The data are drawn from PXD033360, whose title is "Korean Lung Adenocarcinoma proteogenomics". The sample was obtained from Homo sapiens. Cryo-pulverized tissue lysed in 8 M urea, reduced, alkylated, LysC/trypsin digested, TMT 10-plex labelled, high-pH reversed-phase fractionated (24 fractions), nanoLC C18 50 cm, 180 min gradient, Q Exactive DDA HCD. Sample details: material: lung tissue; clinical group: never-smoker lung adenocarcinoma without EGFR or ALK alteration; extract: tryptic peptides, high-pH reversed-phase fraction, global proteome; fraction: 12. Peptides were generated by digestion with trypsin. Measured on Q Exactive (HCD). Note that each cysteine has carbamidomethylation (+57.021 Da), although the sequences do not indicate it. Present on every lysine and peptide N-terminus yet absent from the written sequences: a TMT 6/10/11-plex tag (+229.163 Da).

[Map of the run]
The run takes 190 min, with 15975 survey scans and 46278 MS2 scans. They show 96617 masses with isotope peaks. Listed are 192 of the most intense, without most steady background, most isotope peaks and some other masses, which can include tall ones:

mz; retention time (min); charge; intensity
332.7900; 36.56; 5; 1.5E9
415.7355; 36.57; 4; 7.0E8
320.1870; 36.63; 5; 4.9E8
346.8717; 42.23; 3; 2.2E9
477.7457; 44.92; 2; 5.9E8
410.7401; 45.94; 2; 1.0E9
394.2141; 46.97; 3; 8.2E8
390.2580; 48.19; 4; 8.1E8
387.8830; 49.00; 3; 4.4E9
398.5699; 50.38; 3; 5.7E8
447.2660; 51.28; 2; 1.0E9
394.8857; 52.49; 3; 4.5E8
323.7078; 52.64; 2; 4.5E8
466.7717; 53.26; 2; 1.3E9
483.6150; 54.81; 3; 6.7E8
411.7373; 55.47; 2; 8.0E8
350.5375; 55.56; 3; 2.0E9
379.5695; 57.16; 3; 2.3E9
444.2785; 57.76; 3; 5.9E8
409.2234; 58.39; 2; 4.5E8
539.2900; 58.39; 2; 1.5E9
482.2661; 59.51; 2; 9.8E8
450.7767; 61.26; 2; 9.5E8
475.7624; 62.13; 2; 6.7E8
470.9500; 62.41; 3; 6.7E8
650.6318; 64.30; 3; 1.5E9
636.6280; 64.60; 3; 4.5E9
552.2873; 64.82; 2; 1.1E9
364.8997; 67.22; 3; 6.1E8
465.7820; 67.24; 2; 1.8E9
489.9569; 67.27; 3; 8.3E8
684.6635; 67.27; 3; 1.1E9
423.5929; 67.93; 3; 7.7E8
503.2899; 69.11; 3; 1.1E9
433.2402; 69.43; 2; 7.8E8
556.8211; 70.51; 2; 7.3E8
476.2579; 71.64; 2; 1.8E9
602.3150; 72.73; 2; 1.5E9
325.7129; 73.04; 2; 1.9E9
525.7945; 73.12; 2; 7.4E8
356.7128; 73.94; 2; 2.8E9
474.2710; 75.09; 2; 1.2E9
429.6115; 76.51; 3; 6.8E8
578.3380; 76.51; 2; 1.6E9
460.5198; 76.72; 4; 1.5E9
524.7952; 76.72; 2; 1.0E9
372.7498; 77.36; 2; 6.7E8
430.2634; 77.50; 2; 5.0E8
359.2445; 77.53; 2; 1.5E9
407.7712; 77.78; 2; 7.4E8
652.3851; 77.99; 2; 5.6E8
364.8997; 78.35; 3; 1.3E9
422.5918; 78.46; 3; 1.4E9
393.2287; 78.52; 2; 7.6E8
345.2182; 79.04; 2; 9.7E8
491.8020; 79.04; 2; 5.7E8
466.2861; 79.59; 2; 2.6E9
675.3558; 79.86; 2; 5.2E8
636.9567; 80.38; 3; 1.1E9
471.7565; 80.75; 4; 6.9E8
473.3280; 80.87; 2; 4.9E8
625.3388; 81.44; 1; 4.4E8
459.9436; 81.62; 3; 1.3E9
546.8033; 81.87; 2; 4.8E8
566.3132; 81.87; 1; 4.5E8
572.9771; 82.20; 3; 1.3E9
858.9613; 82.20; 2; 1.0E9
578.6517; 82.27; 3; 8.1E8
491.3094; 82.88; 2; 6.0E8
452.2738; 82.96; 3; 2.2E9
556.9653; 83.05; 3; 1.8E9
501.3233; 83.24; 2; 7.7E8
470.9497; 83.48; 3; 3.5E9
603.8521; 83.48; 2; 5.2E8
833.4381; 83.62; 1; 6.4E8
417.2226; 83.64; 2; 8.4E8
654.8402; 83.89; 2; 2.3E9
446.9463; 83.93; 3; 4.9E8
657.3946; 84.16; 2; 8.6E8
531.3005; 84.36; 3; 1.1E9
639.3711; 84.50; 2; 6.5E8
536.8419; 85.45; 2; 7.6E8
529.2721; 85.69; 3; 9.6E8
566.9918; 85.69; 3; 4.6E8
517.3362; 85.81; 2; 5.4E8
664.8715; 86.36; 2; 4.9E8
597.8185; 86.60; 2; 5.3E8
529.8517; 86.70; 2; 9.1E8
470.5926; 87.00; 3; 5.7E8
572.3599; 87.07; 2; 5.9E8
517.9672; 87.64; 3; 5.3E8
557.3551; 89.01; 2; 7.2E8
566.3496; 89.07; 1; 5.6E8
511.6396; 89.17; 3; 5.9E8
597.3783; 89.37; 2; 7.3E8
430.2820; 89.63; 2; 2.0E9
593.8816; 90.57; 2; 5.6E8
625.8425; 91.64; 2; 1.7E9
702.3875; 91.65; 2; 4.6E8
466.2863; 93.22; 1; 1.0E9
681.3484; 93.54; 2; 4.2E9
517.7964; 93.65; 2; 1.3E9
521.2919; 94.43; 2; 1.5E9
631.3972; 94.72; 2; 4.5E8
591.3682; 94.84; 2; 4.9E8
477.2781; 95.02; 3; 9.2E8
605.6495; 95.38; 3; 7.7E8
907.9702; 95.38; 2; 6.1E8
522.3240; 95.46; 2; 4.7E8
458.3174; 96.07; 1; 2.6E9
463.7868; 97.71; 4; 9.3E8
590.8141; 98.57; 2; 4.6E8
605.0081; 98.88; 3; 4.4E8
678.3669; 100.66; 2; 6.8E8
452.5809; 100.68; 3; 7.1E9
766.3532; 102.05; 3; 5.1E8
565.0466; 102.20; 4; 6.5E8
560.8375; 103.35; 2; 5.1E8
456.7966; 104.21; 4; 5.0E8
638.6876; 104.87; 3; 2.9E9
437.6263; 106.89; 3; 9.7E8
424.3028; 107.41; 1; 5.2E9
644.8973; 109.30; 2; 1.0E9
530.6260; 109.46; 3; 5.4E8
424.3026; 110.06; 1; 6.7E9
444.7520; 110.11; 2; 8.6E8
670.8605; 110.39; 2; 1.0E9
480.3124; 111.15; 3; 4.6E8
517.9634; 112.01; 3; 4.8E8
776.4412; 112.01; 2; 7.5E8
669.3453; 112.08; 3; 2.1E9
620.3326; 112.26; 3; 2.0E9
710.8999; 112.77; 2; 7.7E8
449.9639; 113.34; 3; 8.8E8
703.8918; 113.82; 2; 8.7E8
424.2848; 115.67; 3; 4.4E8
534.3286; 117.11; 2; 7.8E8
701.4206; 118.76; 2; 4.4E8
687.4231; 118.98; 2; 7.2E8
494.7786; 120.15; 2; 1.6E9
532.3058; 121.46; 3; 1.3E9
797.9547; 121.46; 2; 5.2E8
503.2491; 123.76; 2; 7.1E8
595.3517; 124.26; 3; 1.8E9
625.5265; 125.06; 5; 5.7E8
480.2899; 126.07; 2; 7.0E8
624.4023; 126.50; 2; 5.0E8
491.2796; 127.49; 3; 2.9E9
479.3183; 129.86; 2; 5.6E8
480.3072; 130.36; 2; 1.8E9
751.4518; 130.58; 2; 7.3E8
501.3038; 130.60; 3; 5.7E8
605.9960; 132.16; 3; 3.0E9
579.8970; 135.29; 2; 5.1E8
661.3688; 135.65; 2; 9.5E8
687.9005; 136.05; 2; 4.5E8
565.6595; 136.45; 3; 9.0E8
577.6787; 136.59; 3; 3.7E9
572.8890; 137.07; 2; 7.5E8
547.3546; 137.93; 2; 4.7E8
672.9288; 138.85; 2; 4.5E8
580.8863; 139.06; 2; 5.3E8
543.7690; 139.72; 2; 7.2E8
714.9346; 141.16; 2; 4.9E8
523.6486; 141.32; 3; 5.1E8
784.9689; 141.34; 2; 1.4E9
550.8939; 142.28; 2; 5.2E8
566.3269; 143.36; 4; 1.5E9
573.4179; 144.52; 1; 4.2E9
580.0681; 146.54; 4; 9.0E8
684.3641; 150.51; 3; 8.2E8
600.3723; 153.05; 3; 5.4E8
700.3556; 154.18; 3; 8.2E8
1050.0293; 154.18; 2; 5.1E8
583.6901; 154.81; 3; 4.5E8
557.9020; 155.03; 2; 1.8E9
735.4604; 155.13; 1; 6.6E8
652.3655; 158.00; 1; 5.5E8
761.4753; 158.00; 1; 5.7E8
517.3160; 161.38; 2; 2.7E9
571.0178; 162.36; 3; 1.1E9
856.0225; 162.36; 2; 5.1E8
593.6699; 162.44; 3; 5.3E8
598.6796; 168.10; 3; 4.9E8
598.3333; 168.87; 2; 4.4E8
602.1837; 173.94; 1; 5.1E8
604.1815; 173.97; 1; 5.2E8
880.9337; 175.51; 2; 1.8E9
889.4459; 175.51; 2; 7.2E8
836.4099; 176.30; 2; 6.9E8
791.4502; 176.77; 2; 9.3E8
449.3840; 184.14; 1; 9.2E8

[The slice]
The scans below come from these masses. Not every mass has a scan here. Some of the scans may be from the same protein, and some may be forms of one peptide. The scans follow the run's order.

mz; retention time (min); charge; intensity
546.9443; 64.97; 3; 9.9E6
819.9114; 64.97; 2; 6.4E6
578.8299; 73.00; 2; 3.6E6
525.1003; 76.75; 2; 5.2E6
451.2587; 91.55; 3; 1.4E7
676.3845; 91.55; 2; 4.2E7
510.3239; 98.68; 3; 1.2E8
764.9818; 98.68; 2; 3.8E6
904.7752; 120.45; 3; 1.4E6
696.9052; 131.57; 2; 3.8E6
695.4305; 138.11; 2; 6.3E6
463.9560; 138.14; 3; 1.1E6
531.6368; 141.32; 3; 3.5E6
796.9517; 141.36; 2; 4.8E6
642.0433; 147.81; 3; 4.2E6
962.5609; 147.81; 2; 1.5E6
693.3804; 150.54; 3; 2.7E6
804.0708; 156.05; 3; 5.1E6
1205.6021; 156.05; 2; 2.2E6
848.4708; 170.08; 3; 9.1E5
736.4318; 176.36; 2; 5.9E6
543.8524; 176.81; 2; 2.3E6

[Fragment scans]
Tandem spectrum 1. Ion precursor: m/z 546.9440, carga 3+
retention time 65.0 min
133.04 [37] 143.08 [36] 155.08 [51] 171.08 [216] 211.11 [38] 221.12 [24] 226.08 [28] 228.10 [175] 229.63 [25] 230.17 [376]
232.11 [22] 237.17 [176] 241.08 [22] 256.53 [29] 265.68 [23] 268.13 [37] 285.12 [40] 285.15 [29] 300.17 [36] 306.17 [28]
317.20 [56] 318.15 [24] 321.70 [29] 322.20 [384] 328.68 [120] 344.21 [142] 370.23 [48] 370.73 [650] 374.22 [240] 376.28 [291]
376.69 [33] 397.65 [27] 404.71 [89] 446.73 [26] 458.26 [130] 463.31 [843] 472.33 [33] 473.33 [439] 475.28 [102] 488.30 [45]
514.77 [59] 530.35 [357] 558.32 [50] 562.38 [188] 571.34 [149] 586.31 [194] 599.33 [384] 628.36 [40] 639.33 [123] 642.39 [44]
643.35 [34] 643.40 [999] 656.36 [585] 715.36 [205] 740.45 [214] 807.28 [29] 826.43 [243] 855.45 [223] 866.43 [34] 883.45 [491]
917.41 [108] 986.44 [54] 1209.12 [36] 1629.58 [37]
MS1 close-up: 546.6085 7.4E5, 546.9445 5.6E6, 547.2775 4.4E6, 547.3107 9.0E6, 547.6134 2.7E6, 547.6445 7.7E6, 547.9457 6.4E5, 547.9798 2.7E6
Peak annotations: imm(C(cam)) (133.04); intact tag (230.17); b1 (344.21); y1 (376.28); b2 (458.26); y2 (463.31); a3 (558.32); y3 (562.38); b3 (586.31); b4 (715.36); b6 (917.41)
Peptide candidates:
1. NNQESDCVSK | confident, 99%
From: Glycerol-3-phosphate phosphatase (PGP, A6NDG6)

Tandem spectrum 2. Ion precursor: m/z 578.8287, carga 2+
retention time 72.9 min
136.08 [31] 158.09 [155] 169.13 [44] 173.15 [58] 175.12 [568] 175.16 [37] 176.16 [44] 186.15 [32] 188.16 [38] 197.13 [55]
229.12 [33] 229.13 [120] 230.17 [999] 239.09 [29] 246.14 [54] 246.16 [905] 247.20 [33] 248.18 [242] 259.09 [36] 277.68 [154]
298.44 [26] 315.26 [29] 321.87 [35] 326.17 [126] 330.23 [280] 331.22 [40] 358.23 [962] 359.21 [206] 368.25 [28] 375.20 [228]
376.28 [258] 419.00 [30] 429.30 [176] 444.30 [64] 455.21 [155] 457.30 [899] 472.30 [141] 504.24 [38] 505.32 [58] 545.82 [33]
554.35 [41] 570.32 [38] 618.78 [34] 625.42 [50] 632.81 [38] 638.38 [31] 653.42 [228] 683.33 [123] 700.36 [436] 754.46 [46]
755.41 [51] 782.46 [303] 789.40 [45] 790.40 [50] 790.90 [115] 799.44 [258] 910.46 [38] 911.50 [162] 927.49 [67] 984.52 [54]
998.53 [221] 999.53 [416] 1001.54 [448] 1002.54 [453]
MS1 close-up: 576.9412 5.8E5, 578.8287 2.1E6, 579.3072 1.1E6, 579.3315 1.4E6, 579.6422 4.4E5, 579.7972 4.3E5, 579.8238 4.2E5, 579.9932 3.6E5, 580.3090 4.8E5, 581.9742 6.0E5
Peak annotations: y1-NH3 (158.09); internal-VP-CO (169.13); y1 (175.12); internal-VP (197.13); internal-VE (229.12); y2-NH3 (229.13); intact tag (230.17); y2 (246.16); internal-EE (259.09); internal-PVE (326.17); a1 (330.23); b1 (358.23); y3 (375.20); a2 (429.30); internal-PVEE (455.21); b2 (457.30); y4 (504.24); b3 (554.35); parent-NH3++ (570.32); a4 (625.42); b4 (653.42); y6-NH3 (683.33); y6 (700.36); a5 (754.46); b5 (782.46); y7 (799.44); b6 (911.50)
Peptide candidates:
1. QVPVEEAR | confident, 99%
From: Ras-related protein Ral-B (RALB, P11234)

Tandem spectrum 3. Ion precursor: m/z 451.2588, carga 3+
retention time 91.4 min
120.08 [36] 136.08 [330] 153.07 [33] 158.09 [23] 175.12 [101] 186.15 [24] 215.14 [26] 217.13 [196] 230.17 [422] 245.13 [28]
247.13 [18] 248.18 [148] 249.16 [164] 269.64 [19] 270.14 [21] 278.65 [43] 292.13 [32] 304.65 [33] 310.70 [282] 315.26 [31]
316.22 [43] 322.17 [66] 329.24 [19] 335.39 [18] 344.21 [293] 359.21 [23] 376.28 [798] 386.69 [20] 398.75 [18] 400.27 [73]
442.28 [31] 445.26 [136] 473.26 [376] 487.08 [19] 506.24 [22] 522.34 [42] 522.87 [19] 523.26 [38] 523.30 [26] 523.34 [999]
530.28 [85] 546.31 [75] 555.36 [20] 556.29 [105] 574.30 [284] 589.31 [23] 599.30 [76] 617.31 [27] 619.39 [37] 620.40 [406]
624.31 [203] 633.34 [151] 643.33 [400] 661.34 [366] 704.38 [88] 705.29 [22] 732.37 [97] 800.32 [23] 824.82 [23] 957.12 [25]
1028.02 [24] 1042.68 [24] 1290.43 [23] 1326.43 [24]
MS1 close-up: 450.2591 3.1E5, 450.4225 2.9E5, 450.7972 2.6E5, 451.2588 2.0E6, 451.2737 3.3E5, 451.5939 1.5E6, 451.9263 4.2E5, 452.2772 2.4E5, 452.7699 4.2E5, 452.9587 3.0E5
Peak annotations: imm(F) (120.08); internal-PF-CO (217.13); intact tag (230.17); internal-PF (245.13); y3++ (310.70); a1 (316.22); b1 (344.21); y1 (376.28); b2 (473.26); y2 (523.34); a3 (546.31); b3-H2O (556.29); b3 (574.30); y3 (620.40); a4 (633.34); b4-H2O (643.33); b4 (661.34); a5 (704.38); b5 (732.37)
Peptide candidates:
1. NETSAPFK | confident, 99%
From: Bifunctional glutamate/proline--tRNA ligase (EPRS1, P07814)

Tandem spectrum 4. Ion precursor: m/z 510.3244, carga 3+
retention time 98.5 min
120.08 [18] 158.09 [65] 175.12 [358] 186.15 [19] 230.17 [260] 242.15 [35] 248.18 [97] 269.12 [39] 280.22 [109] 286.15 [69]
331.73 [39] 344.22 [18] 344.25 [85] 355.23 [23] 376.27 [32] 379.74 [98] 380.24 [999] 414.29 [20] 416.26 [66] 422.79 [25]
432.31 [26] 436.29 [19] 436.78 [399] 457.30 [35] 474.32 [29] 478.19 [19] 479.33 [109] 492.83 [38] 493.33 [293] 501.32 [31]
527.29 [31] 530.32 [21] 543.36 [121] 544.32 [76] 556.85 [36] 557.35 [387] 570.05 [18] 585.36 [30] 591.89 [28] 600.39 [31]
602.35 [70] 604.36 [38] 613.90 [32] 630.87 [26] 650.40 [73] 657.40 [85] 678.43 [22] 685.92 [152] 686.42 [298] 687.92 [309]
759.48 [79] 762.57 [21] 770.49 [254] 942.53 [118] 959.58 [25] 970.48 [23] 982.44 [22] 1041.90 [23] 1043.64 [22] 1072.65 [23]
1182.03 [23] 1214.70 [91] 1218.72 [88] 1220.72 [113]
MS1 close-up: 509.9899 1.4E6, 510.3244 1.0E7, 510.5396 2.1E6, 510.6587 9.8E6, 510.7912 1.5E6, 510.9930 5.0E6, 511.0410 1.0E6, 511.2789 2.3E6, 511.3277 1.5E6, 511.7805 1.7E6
Peak annotations: y1-NH3 (158.09); y1 (175.12); intact tag (230.17); internal-IQ (242.15); y2-NH3 (286.15); internal-IIQ (355.23); b3++ (380.24); y3 (416.26); b4++ (436.78); b5++ (493.33); y4-NH3 (527.29); y4 (544.32); b6++ (557.35); b7++ (613.90); y5 (657.40); b3 (759.48); y6 (770.49); y8 (942.53)
Peptide candidates:
1. KGDIIQLQR | confident, 99%
From: Bifunctional glutamate/proline--tRNA ligase (EPRS1, P07814)

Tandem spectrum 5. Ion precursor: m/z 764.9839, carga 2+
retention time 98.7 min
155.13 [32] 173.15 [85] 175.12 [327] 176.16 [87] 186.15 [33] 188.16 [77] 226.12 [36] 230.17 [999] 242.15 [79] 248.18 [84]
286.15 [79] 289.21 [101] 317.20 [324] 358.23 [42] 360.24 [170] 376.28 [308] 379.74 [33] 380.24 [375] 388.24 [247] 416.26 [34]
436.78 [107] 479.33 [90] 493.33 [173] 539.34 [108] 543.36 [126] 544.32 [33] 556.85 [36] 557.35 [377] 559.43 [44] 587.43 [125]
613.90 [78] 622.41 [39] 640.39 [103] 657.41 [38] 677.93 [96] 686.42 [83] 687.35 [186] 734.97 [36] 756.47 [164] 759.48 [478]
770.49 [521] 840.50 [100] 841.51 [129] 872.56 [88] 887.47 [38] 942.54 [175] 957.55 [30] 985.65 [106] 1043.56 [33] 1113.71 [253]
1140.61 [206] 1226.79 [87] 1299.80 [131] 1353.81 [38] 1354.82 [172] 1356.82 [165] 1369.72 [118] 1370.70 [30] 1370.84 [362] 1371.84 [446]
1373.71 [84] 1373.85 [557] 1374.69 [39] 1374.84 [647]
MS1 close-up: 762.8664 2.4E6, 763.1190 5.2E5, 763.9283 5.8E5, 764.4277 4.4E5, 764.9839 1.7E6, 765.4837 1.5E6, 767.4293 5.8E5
Same neutral mass as scan 4, at another charge and at about the same time. The peaks in common include scan 4's b6++, b7++, y1, y3, y4, y5, y6 and y8.
Peak annotations: y1 (175.12); intact tag (230.17); y2-NH3 (286.15); y3 (416.26); b4++ (436.78); b5++ (493.33); y4 (544.32); b6++ (557.35); a1 (559.43); b1 (587.43); b7++ (613.90); y5 (657.41); b8++ (677.93); parent-NH3++ (756.47); b3 (759.48); y6 (770.49); b4 (872.56); y8 (942.54); b5 (985.65); b6 (1113.71); b7 (1226.79)
Peptide candidates:
1. KGDIIQLQR | confident, 99%
From: Bifunctional glutamate/proline--tRNA ligase (EPRS1, P07814)
Probable second peptide in the scan: SAPSDSLTYK [z=2] - y1 (376.28); b2 (388.24); y2 (539.34); y3 (640.39); b5 (687.35); y5 (840.50); b7 (887.47)

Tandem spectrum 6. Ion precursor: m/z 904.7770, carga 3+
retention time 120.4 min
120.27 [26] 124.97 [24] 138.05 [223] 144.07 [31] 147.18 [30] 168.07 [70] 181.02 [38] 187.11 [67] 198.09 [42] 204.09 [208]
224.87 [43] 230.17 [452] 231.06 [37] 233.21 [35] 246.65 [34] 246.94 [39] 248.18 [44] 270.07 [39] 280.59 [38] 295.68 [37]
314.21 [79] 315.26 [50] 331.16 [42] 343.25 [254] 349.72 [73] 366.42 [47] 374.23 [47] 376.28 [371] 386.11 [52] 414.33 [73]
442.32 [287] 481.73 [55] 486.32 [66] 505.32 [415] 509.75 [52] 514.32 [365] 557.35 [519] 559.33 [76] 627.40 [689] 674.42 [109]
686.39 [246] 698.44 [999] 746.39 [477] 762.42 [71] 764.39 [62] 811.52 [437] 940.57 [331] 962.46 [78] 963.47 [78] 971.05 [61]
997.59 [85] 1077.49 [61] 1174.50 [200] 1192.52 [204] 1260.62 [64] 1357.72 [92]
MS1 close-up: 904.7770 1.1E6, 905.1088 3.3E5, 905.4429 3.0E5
Peak annotations: intact tag (230.17); internal-DD (231.06); y1 (376.28); a3 (486.32); y2 (505.32); b3 (514.32); b4 (627.40); b5 (698.44); y5-H2O (746.39); y5 (764.39); b6 (811.52); b7 (940.57); y7-CH4SO (962.46); y7-CH4SO iso1 (963.47); b8 (997.59); y8-CH4SO (1077.49); y9-CH4SO (1192.52); b12 (1357.72)
Peptide candidates:
1. NGILAIEGTGSDVDDDM(ox)SGDEK | fairly confident, 90%
From: Ubiquitin carboxyl-terminal hydrolase 9X (USP9X, Q93008)

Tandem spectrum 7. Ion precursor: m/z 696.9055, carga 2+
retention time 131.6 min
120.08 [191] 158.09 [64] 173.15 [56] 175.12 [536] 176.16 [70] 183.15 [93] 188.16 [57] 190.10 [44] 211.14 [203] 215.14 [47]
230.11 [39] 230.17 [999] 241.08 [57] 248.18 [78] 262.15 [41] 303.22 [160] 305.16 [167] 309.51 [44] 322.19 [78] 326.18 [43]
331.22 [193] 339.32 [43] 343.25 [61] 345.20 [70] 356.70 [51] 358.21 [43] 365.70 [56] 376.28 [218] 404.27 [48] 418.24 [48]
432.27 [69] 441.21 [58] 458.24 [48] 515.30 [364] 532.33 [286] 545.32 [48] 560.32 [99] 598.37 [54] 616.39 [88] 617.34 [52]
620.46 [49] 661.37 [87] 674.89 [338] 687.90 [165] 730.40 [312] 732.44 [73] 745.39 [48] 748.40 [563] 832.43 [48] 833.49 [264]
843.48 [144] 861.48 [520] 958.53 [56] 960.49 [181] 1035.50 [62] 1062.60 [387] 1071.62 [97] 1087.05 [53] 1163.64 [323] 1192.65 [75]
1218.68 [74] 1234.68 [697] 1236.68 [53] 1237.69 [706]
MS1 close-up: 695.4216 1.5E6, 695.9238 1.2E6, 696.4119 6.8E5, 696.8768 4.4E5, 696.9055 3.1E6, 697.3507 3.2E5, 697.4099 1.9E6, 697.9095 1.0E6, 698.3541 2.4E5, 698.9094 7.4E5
Peak annotations: imm(F) (120.08); y1-NH3 (158.09); y1 (175.12); internal-LP-CO (183.15); internal-LP (211.14); internal-TQ (230.11); intact tag (230.17); a1 (303.22); y2-NH3 (305.16); y2 (322.19); b1 (331.22); y6-NH3++ (358.21); a2 (404.27); y3-NH3 (418.24); b2 (432.27); y4-NH3 (515.30); y4 (532.33); b3 (560.32); b4 (661.37); parent-H2O++ (687.90); b5-H2O (730.40); y6 (732.44); b5 (748.40); y7 (833.49); b6-H2O (843.48); b6 (861.48); b7 (958.53); y9 (1062.60); b8 (1071.62)
Peptide candidates:
1. TTQTSLPLFR | confident, 99%
From: Sorting nexin-1 (SNX1, Q13596)

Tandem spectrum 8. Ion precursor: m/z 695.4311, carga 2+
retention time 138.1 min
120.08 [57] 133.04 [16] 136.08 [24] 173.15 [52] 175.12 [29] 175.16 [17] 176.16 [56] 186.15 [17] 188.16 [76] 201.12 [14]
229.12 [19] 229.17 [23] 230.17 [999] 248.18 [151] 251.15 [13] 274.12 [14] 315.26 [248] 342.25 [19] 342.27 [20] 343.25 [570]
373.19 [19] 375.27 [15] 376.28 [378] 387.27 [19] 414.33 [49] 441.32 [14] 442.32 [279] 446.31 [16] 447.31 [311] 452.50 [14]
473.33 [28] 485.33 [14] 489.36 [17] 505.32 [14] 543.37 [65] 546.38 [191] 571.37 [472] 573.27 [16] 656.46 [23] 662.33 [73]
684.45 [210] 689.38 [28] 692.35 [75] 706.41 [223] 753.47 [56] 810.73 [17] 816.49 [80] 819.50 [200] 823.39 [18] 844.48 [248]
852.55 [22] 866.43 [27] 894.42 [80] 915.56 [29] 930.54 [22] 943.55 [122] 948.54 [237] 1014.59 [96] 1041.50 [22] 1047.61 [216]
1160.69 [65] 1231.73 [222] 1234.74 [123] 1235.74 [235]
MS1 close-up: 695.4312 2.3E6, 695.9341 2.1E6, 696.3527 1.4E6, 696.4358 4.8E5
Peak annotations: imm(C(cam)) (133.04); internal-VE-CO (201.12); internal-VE (229.12); intact tag (230.17); internal-LC (274.12); a1 (315.26); b1 (343.25); internal-LCV (373.19); y1 (376.28); a2 (414.33); b2 (442.32); y2 (447.31); a3 (543.37); y3 (546.38); b3 (571.37); a4 (656.46); b4 (684.45); y4-NH3 (689.38); y4 (706.41); a5 (816.49); y5 (819.50); b5 (844.48); a6 (915.56); b6 (943.55); y6 (948.54); b7 (1014.59); y7 (1047.61)
Peptide candidates:
1. LVELCVAK | confident, 99%
From: Ubiquitin carboxyl-terminal hydrolase 9X (USP9X, Q93008) (or a close relative)

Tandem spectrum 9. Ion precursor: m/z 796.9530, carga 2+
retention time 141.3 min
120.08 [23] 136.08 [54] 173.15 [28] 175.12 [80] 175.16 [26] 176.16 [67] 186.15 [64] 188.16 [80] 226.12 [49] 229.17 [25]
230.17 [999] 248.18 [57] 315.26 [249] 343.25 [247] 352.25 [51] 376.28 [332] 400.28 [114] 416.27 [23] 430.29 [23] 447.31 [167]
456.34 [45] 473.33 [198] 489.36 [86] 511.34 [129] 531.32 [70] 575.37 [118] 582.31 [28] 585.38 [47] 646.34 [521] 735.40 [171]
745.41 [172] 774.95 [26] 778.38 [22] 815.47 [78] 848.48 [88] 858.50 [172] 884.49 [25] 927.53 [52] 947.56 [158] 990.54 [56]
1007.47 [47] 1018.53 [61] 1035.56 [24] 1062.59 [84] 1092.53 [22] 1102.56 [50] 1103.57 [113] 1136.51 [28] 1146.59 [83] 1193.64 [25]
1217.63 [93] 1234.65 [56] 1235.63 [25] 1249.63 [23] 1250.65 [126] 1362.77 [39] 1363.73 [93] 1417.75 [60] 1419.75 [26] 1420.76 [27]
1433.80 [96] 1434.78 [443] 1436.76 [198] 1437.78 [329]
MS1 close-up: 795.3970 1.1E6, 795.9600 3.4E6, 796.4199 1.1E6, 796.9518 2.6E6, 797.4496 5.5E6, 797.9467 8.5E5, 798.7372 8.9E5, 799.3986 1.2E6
Peak annotations: intact tag (230.17); a1 (315.26); b1 (343.25); y1 (376.28); b2 (400.28); y2-NH3 (430.29); y2 (447.31); b3 (531.32); y3 (575.37); b4 (646.34); y4 (735.40); b5 (745.41); y5 (848.48); b6 (858.50); y6 (947.56); a7 (990.54); b7 (1018.53); y7 (1062.59); b8 (1146.59); y8 (1193.64); b9 (1217.63); y9 (1250.65)
Peptide candidates:
1. LGMDVLCQAK | fairly confident, 90%
From: ATP-dependent RNA helicase DDX39A (DDX39A, O00148) (or a close relative)

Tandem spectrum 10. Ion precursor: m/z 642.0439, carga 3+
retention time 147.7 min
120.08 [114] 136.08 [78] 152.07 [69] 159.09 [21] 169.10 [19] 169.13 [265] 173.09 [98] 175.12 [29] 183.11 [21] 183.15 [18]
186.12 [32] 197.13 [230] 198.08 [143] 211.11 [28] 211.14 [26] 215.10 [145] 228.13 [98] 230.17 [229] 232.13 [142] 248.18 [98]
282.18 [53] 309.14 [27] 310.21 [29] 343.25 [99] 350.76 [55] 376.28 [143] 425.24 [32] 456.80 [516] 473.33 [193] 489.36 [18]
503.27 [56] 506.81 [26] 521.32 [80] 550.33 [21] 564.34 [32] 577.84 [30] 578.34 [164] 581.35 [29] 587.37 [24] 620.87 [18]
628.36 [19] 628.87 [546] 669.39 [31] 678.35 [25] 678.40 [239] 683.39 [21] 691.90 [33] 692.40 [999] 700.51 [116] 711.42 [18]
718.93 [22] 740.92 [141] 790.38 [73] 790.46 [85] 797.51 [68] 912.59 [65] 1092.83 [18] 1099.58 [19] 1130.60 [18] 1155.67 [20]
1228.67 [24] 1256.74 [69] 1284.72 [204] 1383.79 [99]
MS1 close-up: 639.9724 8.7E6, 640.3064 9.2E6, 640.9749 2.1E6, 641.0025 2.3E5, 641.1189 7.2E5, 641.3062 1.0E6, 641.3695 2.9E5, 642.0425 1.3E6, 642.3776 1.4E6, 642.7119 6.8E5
Peak annotations: internal-VP-CO (169.13); internal-VP (197.13); y2-NH3 (215.10); internal-LN (228.13); intact tag (230.17); y2 (232.13); internal-PVL (310.21); b1 (343.25); b2++ (350.76); internal-EVPV (425.24); b4++ (456.80); b5++ (521.32); b7++ (578.34); b9-H2O++ (683.39); b9++ (692.40); b2 (700.51); b10++ (740.92); b11++ (790.46); b4 (912.59); b7 (1155.67); b8 (1284.72); b9 (1383.79)
Peptide candidates:
1. LKPDEGGEVPVLNV | confident, 99%
From: ATP-binding cassette sub-family E member 1 (ABCE1, P61221)

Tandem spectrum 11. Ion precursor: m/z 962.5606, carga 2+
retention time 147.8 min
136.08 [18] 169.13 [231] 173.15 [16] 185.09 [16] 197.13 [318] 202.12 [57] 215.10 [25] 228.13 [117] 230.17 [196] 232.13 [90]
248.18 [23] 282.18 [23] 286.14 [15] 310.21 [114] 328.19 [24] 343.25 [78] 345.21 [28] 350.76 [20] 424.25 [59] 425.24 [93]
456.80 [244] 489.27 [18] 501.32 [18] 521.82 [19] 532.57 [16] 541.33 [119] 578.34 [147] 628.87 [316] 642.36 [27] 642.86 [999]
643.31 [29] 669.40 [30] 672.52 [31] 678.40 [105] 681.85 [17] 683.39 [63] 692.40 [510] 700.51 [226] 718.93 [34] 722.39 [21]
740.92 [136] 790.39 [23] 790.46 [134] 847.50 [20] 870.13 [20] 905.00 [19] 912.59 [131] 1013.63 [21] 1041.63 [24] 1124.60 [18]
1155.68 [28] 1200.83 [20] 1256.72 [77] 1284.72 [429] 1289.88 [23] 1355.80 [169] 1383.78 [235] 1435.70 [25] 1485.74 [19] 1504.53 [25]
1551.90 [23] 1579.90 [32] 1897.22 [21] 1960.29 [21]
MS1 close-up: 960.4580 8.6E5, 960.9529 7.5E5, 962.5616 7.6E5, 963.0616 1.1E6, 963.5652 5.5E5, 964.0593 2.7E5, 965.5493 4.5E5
The same neutral mass as scan 10, in a different charge state and at about the same time. Shared peaks include scan 10's b7, b7++, b8, b9, b9++, b10++, b11++ and y2.
Peak annotations: internal-VP-CO (169.13); internal-VP (197.13); y2-NH3 (215.10); internal-LN (228.13); intact tag (230.17); y2 (232.13); internal-GEV (286.14); internal-PVL (310.21); y3-NH3 (328.19); b1 (343.25); y3 (345.21); internal-PVLN (424.25); internal-EVPV (425.24); y5 (541.33); b7++ (578.34); b8++ (642.86); a2 (672.52); b9-H2O++ (683.39); b9++ (692.40); b2 (700.51); b10++ (740.92); b11++ (790.46); b4 (912.59); a5 (1013.63); b5 (1041.63); b7 (1155.68); a8 (1256.72); b8 (1284.72); a9 (1355.80); b9 (1383.78); b11 (1579.90)
Peptide candidates:
1. LKPDEGGEVPVLNV | confident, 99%
From: ATP-binding cassette sub-family E member 1 (ABCE1, P61221)

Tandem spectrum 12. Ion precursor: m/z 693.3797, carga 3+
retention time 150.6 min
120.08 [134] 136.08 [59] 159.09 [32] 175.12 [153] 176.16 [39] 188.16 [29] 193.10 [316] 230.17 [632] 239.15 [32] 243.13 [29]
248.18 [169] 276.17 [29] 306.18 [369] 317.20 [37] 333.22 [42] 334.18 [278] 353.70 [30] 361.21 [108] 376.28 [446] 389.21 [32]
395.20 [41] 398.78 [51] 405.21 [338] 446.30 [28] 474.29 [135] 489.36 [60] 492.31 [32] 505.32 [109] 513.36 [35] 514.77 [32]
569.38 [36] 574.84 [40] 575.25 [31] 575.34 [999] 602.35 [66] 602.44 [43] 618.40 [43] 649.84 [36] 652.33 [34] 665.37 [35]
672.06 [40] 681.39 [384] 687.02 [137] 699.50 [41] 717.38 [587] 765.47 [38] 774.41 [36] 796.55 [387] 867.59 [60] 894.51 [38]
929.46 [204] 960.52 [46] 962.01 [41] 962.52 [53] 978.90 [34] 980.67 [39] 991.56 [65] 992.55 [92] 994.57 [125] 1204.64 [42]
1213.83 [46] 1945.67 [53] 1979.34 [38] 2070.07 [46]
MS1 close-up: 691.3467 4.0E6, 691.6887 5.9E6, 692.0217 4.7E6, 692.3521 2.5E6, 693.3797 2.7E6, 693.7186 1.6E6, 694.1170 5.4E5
Peak annotations: imm(F) (120.08); intact tag (230.17); internal-LE (243.13); a1 (333.22); b1 (361.21); y1 (376.28); a2 (446.30); b2 (474.29); y2 (505.32); y7++ (575.34); b3 (602.35); y3 (618.40); y9++ (681.39); b4 (717.38); y4 (765.47); y5 (894.51); b6 (929.46)
Peptide candidates:
1. MLQDPDVREFLEK | fairly confident, 90%
From: Sorting nexin-1 (SNX1, Q13596)

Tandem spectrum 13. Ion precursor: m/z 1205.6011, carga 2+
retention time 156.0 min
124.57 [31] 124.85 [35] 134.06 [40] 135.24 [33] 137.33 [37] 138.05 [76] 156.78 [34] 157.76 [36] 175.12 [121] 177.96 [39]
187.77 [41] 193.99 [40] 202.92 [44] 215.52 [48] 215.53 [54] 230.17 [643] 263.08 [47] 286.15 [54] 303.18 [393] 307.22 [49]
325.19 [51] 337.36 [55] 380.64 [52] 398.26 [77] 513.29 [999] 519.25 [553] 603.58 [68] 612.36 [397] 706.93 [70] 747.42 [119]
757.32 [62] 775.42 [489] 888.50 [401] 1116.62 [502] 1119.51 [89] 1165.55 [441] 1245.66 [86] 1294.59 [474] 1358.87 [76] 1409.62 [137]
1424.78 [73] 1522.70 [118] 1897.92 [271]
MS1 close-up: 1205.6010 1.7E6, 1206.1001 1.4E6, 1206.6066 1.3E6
Peak annotations: y1 (175.12); intact tag (230.17); y2-NH3 (286.15); y2 (303.18); b2 (398.26); b3 (513.29); y4 (519.25); b4 (612.36); a5 (747.42); b5 (775.42); b6 (888.50); b8 (1116.62); y10 (1165.55); b9 (1245.66); y11 (1294.59); y12 (1409.62); y13 (1522.70); y16 (1897.92)
Peptide candidates:
1. PADVYLIDEPSAYLDSEQR | confident, 99%
From: ATP-binding cassette sub-family E member 1 (ABCE1, P61221)

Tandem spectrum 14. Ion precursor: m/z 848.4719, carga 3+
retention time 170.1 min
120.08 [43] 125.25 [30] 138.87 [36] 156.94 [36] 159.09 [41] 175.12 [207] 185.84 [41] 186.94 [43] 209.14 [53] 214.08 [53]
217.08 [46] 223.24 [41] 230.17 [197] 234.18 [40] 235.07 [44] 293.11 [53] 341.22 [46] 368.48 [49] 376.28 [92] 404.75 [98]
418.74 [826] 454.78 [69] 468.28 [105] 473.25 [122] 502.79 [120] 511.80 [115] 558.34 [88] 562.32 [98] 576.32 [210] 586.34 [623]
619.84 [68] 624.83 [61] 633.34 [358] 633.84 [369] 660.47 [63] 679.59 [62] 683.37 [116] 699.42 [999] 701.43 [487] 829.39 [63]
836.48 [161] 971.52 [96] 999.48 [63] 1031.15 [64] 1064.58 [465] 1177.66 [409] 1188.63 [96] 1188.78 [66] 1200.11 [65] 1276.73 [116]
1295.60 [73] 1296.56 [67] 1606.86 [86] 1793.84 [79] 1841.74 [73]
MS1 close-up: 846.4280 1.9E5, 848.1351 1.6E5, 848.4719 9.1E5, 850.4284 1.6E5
Peak annotations: imm(F) (120.08); y1 (175.12); internal-SE (217.08); intact tag (230.17); b5++ (418.74); b6++ (468.28); b2 (473.25); b7-H2O++ (502.79); b7++ (511.80); a3 (558.34); b8++ (576.32); b3 (586.34); b9-NH3++ (624.83); b9++ (633.34); b9++ iso1 (633.84); b4 (699.42); y6 (701.43); b5 (836.48); y9 (1064.58); y10 (1177.66); y11 (1276.73); y14 (1606.86)
Peptide candidates:
1. ENILHVSENVIFTDVNSILR as its M+2 isotope | confident, 99%
From: Bifunctional glutamate/proline--tRNA ligase (EPRS1, P07814)

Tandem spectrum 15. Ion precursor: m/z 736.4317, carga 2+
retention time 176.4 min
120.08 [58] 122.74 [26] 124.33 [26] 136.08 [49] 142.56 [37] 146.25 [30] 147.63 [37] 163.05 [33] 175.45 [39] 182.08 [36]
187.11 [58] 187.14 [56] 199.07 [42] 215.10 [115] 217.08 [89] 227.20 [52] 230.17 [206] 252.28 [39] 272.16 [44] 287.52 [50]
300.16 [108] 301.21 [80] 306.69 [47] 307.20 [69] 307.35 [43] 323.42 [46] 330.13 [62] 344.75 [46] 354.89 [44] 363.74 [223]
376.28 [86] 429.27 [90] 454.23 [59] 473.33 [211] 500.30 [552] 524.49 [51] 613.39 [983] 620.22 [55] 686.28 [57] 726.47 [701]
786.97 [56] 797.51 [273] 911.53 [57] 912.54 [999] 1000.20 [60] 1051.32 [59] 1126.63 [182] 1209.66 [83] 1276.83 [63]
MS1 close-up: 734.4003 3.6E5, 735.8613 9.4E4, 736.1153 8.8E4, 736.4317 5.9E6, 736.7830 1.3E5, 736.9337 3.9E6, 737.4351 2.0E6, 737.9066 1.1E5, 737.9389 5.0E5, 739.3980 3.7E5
Peak annotations: internal-DV-CO (187.11); internal-DT-H2O (199.07); internal-DV (215.10); internal-DT (217.08); intact tag (230.17); internal-LAD (300.16); b1 (301.21); internal-DVD (330.13); b2 (429.27); b3 (500.30); b4 (613.39); b5 (726.47); b6 (797.51); b7 (912.54); b9 (1126.63); b10-H2O (1209.66)
Peptide candidates:
1. AQALLADVDTLL | confident, 99%
From: Glycerol-3-phosphate phosphatase (PGP, A6NDG6)

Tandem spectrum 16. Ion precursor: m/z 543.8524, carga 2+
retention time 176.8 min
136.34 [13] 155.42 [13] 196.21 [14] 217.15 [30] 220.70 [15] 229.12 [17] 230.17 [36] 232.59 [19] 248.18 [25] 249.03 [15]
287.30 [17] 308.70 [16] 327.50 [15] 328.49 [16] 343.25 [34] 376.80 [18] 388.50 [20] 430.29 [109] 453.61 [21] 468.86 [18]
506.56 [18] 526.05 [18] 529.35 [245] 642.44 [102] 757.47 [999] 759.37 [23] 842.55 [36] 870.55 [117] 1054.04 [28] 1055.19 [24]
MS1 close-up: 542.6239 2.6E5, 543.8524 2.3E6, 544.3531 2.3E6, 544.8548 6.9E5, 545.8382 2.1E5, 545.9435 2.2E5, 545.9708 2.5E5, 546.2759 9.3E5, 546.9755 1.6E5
Peak annotations: y2 (217.15); internal-LD (229.12); intact tag (230.17); b1 (343.25); b2 (430.29); b3 (529.35); b4 (642.44); b5 (757.47); a6 (842.55); b6 (870.55)
Peptide candidates:
1. LSVLDLVV | confident, 99%
From: RRP12-like protein (RRP12, Q5JTH9)

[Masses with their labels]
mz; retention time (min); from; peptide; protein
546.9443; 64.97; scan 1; NNQESDCVSK; PGP
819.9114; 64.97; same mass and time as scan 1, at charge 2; NNQESDCVSK; PGP
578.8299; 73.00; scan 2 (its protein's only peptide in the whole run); QVPVEEAR; RALB (rests on one peptide)
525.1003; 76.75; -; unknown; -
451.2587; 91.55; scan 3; NETSAPFK; EPRS1
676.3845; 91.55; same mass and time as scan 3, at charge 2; NETSAPFK; EPRS1
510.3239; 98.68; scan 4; KGDIIQLQR; EPRS1
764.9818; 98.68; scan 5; KGDIIQLQR; EPRS1
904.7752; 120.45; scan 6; NGILAIEGTGSDVDDDM(ox)SGDEK; USP9X
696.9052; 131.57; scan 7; TTQTSLPLFR; SNX1
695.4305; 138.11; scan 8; LVELCVAK; USP9X (or a close relative)
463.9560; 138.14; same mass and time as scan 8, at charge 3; LVELCVAK; USP9X (or a close relative)
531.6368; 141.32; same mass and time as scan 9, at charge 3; LGMDVLCQAK; DDX39A (or a close relative)
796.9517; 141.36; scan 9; LGMDVLCQAK; DDX39A (or a close relative)
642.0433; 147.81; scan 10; LKPDEGGEVPVLNV; ABCE1
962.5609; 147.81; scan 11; LKPDEGGEVPVLNV; ABCE1
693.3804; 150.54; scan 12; MLQDPDVREFLEK; SNX1
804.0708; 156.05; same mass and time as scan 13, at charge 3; PADVYLIDEPSAYLDSEQR; ABCE1
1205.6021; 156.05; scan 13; PADVYLIDEPSAYLDSEQR; ABCE1
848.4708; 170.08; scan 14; ENILHVSENVIFTDVNSILR as its M+2 isotope; EPRS1
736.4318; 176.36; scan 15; AQALLADVDTLL; PGP
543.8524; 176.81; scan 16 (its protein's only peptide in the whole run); LSVLDLVV; RRP12 (rests on one peptide)

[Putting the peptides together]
- Scans 1 and 15: 2 peptides of Glycerol-3-phosphate phosphatase (PGP, A6NDG6). These scans cover residues 21-32 and 291-300 of its 321 residues.
- Scans 3, 4, 5 and 14: 3 peptides of Bifunctional glutamate/proline--tRNA ligase (EPRS1, P07814). These scans cover residues 37-56, 666-674 and 726-733 of its 1512 residues.
- Scans 6 and 8: 2 peptides of Ubiquitin carboxyl-terminal hydrolase 9X (USP9X, Q93008). These scans cover residues 155-162 and 1583-1604 of its 2554 residues. 1 of the peptides could also come from a close relative.
- Scans 7 and 12: 2 peptides of Sorting nexin-1 (SNX1, Q13596). These scans cover residues 168-177 and 255-267 of its 522 residues.
- Scans 10, 11 and 13: 2 peptides of ATP-binding cassette sub-family E member 1 (ABCE1, P61221). These scans cover residues 396-409 and 479-497 of its 599 residues.